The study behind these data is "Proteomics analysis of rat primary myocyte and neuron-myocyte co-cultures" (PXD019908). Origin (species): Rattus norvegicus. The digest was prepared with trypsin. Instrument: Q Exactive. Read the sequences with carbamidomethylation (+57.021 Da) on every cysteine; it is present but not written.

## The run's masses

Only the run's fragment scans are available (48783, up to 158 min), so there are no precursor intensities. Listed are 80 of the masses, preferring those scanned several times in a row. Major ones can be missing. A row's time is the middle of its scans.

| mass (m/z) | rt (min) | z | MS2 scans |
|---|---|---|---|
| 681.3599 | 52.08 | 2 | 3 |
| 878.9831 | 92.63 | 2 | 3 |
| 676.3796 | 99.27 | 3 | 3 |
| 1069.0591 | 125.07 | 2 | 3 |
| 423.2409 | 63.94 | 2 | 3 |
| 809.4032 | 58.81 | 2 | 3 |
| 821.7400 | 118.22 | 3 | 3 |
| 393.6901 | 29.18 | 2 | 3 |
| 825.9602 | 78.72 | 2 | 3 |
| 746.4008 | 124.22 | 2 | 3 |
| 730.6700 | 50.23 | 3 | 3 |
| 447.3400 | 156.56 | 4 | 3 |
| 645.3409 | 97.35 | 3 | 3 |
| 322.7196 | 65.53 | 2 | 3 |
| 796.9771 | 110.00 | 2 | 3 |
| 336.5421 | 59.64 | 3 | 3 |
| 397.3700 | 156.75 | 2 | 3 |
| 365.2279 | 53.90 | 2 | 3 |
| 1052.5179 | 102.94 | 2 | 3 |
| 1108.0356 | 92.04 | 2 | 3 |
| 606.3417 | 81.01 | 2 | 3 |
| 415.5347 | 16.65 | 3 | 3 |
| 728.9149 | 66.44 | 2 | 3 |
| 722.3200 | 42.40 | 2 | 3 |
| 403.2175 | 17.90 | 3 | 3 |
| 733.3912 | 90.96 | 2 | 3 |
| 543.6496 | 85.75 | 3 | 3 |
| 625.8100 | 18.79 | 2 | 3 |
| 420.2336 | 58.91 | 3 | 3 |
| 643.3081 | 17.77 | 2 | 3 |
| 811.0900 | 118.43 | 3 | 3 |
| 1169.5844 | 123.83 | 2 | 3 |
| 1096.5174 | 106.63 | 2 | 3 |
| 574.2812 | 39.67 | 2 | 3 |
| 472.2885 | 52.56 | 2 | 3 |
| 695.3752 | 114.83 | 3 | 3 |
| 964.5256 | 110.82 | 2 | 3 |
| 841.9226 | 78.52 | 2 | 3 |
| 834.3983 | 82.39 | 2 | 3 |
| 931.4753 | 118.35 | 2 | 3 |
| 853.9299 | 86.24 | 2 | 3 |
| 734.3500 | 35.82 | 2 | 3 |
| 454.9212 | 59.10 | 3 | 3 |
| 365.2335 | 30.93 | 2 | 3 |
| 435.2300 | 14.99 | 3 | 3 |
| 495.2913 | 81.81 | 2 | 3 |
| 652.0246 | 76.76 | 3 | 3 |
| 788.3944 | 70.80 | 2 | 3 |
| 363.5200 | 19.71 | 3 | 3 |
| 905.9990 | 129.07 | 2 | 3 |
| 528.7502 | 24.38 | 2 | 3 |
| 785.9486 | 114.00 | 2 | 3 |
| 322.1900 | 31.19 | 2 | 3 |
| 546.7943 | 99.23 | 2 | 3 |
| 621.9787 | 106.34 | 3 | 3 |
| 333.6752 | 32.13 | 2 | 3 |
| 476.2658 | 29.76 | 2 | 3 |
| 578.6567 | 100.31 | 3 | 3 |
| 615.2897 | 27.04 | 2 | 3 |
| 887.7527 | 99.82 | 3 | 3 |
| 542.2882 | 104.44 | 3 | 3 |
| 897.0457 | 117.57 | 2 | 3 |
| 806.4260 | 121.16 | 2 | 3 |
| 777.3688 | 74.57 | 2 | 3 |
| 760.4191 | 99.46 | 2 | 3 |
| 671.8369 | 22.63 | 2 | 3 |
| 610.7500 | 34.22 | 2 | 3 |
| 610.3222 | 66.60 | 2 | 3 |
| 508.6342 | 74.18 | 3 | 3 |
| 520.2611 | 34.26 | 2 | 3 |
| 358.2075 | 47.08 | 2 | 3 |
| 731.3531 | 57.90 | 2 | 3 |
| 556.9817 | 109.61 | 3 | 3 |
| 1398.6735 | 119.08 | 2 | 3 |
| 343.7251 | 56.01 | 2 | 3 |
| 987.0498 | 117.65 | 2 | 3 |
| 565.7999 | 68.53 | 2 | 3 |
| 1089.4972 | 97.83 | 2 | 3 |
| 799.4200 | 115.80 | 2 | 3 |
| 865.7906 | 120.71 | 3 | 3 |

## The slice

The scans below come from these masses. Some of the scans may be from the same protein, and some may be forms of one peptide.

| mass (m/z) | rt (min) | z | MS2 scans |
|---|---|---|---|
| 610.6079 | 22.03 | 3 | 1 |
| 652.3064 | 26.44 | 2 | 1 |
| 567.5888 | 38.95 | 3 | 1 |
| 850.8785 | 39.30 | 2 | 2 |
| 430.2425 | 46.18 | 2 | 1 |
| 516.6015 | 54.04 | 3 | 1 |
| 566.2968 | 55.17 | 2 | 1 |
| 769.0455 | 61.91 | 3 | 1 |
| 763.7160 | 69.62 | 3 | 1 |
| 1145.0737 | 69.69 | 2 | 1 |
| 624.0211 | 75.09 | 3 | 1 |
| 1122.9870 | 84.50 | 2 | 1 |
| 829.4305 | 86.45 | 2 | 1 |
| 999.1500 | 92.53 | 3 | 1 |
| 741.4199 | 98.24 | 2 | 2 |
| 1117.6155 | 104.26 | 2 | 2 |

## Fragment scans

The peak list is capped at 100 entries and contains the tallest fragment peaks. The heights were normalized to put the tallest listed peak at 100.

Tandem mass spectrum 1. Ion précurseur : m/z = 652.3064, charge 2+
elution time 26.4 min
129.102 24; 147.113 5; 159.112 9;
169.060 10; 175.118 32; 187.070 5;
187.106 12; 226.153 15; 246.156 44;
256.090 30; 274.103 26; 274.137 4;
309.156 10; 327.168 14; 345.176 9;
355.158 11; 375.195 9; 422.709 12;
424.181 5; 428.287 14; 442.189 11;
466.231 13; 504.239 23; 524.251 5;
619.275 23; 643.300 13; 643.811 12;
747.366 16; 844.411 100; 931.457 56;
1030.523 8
Proposed peptides:
1. EGSVSPKDEEAR, probability 99%
Assignments:
y7 844.411
y8 931.457
y2 246.156
y1 175.118
b3-H2O 256.090
b3 274.103
y5 619.275
y4 504.239
y6 747.366
int PK 226.153
y8²⁺ 466.231
p-H2O²⁺ 643.300
y7²⁺ 422.709
int SV 187.106
b4-H2O 355.158
b5-H2O 442.189
b2-H2O 169.060
int SV-CO 159.112
y3 375.195
y9 1030.523
b2 187.070
int SVS 274.137

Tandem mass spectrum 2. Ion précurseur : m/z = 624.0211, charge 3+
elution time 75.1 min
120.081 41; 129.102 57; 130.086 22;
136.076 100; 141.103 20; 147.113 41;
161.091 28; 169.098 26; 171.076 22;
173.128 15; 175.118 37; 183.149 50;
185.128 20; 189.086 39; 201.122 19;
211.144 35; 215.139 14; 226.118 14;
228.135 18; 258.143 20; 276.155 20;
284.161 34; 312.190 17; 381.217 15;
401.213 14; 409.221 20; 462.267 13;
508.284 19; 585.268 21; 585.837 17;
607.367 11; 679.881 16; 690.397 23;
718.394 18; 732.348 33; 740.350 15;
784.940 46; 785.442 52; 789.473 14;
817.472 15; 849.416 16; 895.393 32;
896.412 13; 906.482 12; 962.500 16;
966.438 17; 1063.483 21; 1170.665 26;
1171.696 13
Proposed peptides:
1. TSIPLTSPQKVELTVEK, probability 99%
Assignments:
y1-H2O 129.102
y14²⁺ isotope 785.442
y14²⁺ 784.940
y1 147.113
b2 189.086
b3-H2O 284.161
a2 161.091
y10 1170.665
y1-NH3 130.086
b2-H2O 171.076
y2 276.155
y2-H2O 258.143
y6 718.394
y10²⁺ 585.837
int PLT 312.190
y12²⁺ 679.881
b4-H2O 381.217
y7 817.472

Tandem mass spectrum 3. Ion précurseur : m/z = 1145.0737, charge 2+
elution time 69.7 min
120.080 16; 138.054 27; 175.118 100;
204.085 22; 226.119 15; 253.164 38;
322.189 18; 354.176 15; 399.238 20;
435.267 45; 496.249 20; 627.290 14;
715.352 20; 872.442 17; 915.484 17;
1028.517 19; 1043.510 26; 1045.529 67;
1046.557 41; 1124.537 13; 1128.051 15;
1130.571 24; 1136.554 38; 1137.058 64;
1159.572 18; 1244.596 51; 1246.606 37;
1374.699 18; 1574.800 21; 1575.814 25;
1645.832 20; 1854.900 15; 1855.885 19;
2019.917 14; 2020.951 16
Proposed peptides:
1. IRENMASLQSNPQQQELFR, probability 99%
Assignments:
y1 175.118
y8 1045.529
p-NH3²⁺ isotope 1137.058
b11 1244.596
y3 435.267
b2-NH3 253.164
p-NH3²⁺ 1136.554
y10 1246.606
b9 1043.510
y13 isotope 1575.814
b10 1130.571
y13 1574.800
b6 715.352
b4-NH3 496.249
b3 399.238
y14 1645.832
y8-NH3 1028.517
y11 1374.699
y2 322.189
y9 1159.572
b8 915.484
Imm-F 120.080
int PQ 226.119
int PQQ 354.176
b16 1854.900
y17 2019.917
b5-NH3 627.290

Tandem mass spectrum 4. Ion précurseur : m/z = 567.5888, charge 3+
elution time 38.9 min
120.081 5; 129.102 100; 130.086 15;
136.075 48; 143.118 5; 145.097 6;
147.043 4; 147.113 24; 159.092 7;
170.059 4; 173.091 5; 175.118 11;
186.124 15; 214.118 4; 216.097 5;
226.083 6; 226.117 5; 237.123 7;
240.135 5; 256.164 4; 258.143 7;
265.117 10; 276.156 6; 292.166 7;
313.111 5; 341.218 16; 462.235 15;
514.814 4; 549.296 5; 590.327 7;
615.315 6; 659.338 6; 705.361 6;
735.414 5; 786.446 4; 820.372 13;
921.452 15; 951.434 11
Proposed peptides:
1. YKENSQMDDKWEK, probability 99%
Assignments:
y1-H2O 129.102
Imm-Y 136.075
y1 147.113
y3 462.235
y1-NH3 130.086
y6 820.372
y7 951.434
b2 292.166
Imm-W 159.092
y2-H2O 258.143
y4 590.327
y2 276.156
y5 705.361

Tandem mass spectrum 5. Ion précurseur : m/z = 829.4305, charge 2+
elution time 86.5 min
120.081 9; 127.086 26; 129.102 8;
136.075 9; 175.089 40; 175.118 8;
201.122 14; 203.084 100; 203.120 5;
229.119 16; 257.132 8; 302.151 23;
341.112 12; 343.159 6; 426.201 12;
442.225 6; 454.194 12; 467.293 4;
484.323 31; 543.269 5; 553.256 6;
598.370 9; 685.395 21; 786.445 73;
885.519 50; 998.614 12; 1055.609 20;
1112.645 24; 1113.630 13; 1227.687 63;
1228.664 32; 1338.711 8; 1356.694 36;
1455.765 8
Proposed peptides:
1. AMVEN[Deamidated]GGLVTSNPLRV, probability 98%
Assignments:
b2 203.084
y7 786.445
y12 1227.687
y8 885.519
a2 175.089
y13 1356.694
y4 484.323
y11 1112.645
b3 302.151
y6 685.395
y10 1055.609
int VE 229.119
int VT 201.122
y9 998.614
y5 598.370
y13-H2O 1338.711
y14 1455.765
int N[Deamidated]GGL 343.159
y4-NH3 467.293

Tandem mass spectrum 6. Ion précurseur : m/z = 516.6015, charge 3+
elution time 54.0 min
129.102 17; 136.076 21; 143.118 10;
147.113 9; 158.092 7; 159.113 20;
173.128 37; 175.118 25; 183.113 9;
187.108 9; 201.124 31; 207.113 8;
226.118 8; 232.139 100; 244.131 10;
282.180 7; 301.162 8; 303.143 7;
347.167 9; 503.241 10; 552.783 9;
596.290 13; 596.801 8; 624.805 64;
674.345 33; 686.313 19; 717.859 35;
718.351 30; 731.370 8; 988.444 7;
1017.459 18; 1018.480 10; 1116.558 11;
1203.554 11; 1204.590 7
Proposed peptides:
1. LSVGSVYRPNQN[Deamidated]GR, probability 99%
Assignments:
y2 232.139
y11²⁺ 624.805
a2 173.128
y13²⁺ 717.859
y12²⁺ 674.345
b2 201.124
y1 175.118
Imm-Y 136.076
int SV-CO 159.113
y6 686.313
y10²⁺ 596.290
y8²⁺ 503.241
b2-H2O 183.113
int SV 187.108
y3 347.167
y9²⁺ 552.783
y8-NH3 988.444
y1-NH3 158.092
b3-H2O 282.180

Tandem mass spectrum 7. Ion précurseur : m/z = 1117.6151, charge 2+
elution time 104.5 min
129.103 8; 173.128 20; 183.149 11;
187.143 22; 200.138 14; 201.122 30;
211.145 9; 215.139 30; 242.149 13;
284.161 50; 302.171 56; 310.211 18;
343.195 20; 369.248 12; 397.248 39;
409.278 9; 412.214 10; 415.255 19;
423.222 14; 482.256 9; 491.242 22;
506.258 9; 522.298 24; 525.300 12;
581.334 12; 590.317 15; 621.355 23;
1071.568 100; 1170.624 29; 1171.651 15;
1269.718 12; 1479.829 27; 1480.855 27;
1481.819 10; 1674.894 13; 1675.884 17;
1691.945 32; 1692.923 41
Proposed peptides:
1. SLTLQPDPIVVPGDVIVSAEGK, probability 90%
Assignments:
y11 1071.568
b3 302.171
b3-H2O 284.161
b4-H2O 397.248
y17 1691.945
b2 201.122
int LT 215.139
y12 1170.624
y15 1479.829
int LT-CO 187.143
y5 491.242
int TLQ 343.195
a2 173.128
b4 415.255
int PIV 310.211
y17-NH3 isotope 1675.884
y6 590.317
int PDPI 423.222
y17-NH3 1674.894
int LQ 242.149
b5-H2O 525.300
y13 1269.718
int PI-CO 183.149
int PIVV 409.278
int PI 211.145
y1-H2O 129.103

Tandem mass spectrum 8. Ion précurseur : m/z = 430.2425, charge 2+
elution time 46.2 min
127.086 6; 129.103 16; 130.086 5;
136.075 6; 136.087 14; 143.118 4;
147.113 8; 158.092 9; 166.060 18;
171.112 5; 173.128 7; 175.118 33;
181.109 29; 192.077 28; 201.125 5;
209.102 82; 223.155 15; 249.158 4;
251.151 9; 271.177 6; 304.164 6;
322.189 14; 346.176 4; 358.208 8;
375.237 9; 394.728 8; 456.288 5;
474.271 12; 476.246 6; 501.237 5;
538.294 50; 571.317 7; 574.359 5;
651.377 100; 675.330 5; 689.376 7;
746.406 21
Proposed peptides:
1. AHLYSLR, probability 99%
Assignments:
y5 651.377
b2 209.102
y4 538.294
y1 175.118
a2 181.109
int HL-CO 223.155
b3 322.189
int HL 251.151
y3 375.237
y1-NH3 158.092
y3-NH3 358.208
y6²⁺ 394.728
Imm-Y 136.075
y2-NH3 271.177

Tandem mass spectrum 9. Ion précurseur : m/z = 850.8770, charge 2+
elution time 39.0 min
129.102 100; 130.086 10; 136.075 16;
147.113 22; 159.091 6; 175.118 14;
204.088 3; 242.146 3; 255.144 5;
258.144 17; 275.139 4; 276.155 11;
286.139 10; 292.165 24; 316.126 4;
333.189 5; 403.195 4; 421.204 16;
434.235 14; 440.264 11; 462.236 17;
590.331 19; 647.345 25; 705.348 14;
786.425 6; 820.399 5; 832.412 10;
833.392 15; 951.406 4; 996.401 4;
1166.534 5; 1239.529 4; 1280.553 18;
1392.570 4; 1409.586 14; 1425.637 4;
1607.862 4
Same neutral mass as scan 4, at another charge and at about the same time. Shared peaks include scan 4's b2, y1, y2, y3, y4 and y5.
Proposed peptides:
1. YKENSQMDDKWEK, probability 99%
Assignments:
y1-H2O 129.102
b2 292.165
y1 147.113
y4 590.331
y10 1280.553
y2-H2O 258.144
y3 462.236
Imm-Y 136.075
b3 421.204
y11 1409.586
y5 705.348
y2 276.155
y1-NH3 130.086
Imm-W 159.091
y6 820.399
y9 1166.534
b3-H2O 403.195
b11 1425.637
b10 1239.529
b2-NH3 275.139
y11-NH3 1392.570
y7 951.406
b8 996.401
int WE 316.126

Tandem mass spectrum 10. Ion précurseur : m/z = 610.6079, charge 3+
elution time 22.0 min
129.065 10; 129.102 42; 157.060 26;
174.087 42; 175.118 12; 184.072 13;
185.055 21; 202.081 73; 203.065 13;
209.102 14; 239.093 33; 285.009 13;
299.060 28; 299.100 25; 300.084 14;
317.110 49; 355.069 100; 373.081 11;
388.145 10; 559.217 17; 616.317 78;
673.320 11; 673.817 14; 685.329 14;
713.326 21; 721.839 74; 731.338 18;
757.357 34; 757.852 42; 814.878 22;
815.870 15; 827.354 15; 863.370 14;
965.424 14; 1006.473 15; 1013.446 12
Proposed peptides:
1. NSDAPSQGGERN[Deamidated]GAQQGR, probability 90%
Assignments:
y6 616.317
y14²⁺ 721.839
b2 202.081
b3 317.110
a2 174.087
y15²⁺ 757.357
b3-H2O 299.100
y16²⁺ 814.878
y14-NH3²⁺ 713.326
b2-NH3 185.055
y7 731.338
b3-NH3 300.084
y13²⁺ isotope 673.817
b2-H2O 184.072
int SD 203.065
y1 175.118
y13²⁺ 673.320
int GA 129.065
b4 388.145

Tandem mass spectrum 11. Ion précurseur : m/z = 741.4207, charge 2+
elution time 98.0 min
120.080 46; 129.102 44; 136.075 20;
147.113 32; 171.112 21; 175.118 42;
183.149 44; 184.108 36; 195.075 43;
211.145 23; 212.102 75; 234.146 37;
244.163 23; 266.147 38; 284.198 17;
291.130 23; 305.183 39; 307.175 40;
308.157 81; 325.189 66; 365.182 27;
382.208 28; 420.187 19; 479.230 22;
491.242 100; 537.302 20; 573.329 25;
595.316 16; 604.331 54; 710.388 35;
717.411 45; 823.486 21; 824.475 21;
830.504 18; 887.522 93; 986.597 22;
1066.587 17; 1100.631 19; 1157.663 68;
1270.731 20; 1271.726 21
Proposed peptides:
1. NPLGNVGLLIGEASK, probability 99%
Assignments:
y5 491.242
y9 887.522
b3-NH3 308.157
b2 212.102
y12 1157.663
b3 325.189
y6 604.331
y7 717.411
int PL-CO 183.149
y1-H2O 129.102
b2-NH3 195.075
b3-H2O 307.175
y3 305.183
y2 234.146
a2 184.108
y1 147.113
b4 382.208
b4-NH3 365.182
int PL 211.145
y10 986.597
b5-NH3 479.230
y13 isotope 1271.726
int LG 171.112
y13 1270.731
y11 1100.631
y8 830.504
int GLL 284.198
b6 595.316

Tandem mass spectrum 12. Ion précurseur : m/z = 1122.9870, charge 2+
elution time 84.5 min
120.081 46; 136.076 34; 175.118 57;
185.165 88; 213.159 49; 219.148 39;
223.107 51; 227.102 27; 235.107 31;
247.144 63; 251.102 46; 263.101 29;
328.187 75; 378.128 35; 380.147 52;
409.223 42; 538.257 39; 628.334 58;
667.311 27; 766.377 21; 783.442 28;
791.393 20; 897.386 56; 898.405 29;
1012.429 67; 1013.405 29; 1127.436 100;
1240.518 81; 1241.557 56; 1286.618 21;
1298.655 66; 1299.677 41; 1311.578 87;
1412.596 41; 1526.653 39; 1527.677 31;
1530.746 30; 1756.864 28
Proposed peptides:
1. VIDFDENTALDDTEEESFR, probability 99%
Assignments:
y9 1127.436
a2 185.165
y11 1311.578
y10 1240.518
b3 328.187
y8 1012.429
y1 175.118
y7 897.386
b2 213.159
Imm-F 120.081
y3 409.223
y12 1412.596
y4 538.257
y13 1526.653
int DFD 378.128
int SF 235.107
int DF 263.101
y5 667.311

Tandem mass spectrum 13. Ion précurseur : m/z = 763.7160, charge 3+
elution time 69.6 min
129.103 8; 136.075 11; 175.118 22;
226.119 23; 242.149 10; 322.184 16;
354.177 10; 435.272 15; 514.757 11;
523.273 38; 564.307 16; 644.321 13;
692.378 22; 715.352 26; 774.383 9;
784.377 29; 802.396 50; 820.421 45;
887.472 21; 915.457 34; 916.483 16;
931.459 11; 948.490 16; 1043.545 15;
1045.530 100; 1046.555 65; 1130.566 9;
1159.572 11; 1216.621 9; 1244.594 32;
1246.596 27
The same neutral mass as scan 3, at another charge and at about the same time. Recurring here: scan 3's b10, b11, y1, y2, y3, y8, y9 and y10.
Proposed peptides:
1. IRENMASLQSNPQQQELFR, probability 99%
Assignments:
y8 1045.530
b7 802.396
y6 820.421
y8²⁺ 523.273
b8 915.457
b11 1244.594
b7-H2O 784.377
y10 1246.596
b6 715.352
int PQ 226.119
y1 175.118
y5 692.378
a8 887.472
y2 322.184
y7 948.490
y4 564.307
b9 1043.545
y3 435.272
b5 644.321
y7-NH3 931.459
y8-NH3²⁺ 514.757
y9 1159.572
int LQ 242.149
int PQQ 354.177
b10 1130.566

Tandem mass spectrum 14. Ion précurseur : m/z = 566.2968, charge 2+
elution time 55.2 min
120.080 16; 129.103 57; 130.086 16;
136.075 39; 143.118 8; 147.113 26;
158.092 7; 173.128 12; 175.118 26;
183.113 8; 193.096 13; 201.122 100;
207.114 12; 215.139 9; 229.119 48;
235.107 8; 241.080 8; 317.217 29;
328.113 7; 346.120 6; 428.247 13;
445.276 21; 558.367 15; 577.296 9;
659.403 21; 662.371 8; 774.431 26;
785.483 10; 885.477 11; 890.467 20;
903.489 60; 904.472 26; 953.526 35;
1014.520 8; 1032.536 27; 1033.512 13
Proposed peptides:
1. VEEDTLQGLK, probability 99%
Assignments:
a2 201.122
y8 903.489
y1-H2O 129.103
b2 229.119
y3 317.217
y9 1032.536
y7 774.431
y1 147.113
y6 659.403
y4 445.276
y1-NH3 130.086
y5 558.367
y4-NH3 428.247
y8-H2O 885.477
int TL 215.139
y9-H2O 1014.520

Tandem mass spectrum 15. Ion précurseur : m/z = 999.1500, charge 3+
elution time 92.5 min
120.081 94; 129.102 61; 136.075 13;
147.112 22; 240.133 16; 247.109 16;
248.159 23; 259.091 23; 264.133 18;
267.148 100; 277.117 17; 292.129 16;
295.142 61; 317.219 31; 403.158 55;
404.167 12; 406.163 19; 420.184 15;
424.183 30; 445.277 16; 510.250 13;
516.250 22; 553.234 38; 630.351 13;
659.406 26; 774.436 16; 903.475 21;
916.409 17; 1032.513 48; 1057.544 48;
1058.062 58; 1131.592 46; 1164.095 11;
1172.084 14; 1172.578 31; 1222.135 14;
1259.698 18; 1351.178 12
Proposed peptides:
1. FFEEVN[Deamidated]DPAKNDSLEKVEEDTLQGLK, probability 50%
2. FFEEVNDPAKN[Deamidated]DSLEKVEEDTLQGLK, probability 30%
3. FFEEVNDPAKNDSLEKVEEDTLQGLK with an M+1 precursor, probability 15%
Assignments for the first candidate:
a2 267.148
Imm-F 120.081
y1-H2O 129.102
b2 295.142
y19²⁺ 1057.544
y9 1032.513
y10 1131.592
b4 553.234
y3 317.219
y21²⁺ 1172.578
b3 424.183
y6 659.406
int EE 259.091
y1 147.112
y8 903.475
int FEE 406.163
y11 1259.698
int FE 277.117
y4 445.277
y7 774.436
y22²⁺ 1222.135
y11²⁺ 630.351
y24²⁺ 1351.178

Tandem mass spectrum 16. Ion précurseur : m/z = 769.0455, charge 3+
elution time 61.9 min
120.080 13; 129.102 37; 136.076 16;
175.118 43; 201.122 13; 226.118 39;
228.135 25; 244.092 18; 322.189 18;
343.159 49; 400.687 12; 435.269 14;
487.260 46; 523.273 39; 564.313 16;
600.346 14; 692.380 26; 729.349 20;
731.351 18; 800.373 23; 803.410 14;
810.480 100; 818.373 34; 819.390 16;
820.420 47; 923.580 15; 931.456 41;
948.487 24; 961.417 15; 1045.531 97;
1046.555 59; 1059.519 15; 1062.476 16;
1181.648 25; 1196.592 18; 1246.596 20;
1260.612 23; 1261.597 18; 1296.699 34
Relative to scan 3, the neutral mass is about 15.98 Da heavier. The peaks in common include that scan's y1, y2, y3, y8 and y10. Shifted by that mass: that scan's b6 to 731.351, b8 to 931.456.
Proposed peptides:
1. IRENM[Oxidation]ASLQSNPQQQELFR, probability 99%
Assignments:
y8 1045.531
y6 820.420
y1 175.118
b8 931.456
y8²⁺ 523.273
int PQ 226.118
b7 818.373
y5 692.380
y7 948.487
b11 1260.612
b7-H2O 800.373
y10 1246.596
b11-CH4SO 1196.592
int EN 244.092
b6 731.351
y2 322.189
y4 564.313
b9 1059.519
y3 435.269
y6-NH3 803.410
int SL 201.122
Imm-F 120.080
b7-H2O²⁺ 400.687

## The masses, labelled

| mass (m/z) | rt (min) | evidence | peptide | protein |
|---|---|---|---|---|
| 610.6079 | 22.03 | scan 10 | NSDAPSQGGERN[Deamidated]GAQQGR | Loxl1 |
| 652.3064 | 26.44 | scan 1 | EGSVSPKDEEAR | Tmx4 |
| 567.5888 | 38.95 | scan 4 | YKENSQMDDKWEK | Vps35 |
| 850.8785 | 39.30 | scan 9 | YKENSQMDDKWEK | Vps35 |
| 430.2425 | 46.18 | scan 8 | AHLYSLR | Loxl1 |
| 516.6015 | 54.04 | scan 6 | LSVGSVYRPNQN[Deamidated]GR | Loxl1 |
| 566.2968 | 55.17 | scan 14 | VEEDTLQGLK | Acadvl |
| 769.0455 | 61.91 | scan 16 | IRENM[Oxidation]ASLQSNPQQQELFR | Acadvl |
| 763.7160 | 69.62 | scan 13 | IRENMASLQSNPQQQELFR | Acadvl |
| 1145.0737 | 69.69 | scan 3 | IRENMASLQSNPQQQELFR | Acadvl |
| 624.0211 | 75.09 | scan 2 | TSIPLTSPQKVELTVEK | Gm2a |
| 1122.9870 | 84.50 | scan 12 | VIDFDENTALDDTEEESFR | Rcn2 |
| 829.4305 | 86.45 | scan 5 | AMVEN[Deamidated]GGLVTSNPLRV | Acadvl |
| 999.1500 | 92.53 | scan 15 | FFEEVN[Deamidated]DPAKNDSLEKVEEDTLQGLK (modification uncertain) | Acadvl |
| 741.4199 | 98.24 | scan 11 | NPLGNVGLLIGEASK | Acadvl |
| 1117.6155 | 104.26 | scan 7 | SLTLQPDPIVVPGDVIVSAEGK | Gm2a |

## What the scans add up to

- Scans 2 and 7: 2 peptides of Ganglioside GM2 activator (Gm2a, A0A8I6A5G9). These scans cover residues 76-114 of its 219 residues.
- Scans 3, 5, 11, 13, 14, 15 and 16: 5 peptides of Very long-chain specific acyl-CoA dehydrogenase, mitochondrial (Acadvl, P45953). These scans cover residues 112-137, 493-507, 614-632 and 640-655 of its 655 residues.
- Scans 6, 8 and 10: 3 peptides of protein-lysine 6-oxidase (Loxl1, A6J500). These scans cover residues 408-439 and 460-466 of its 643 residues.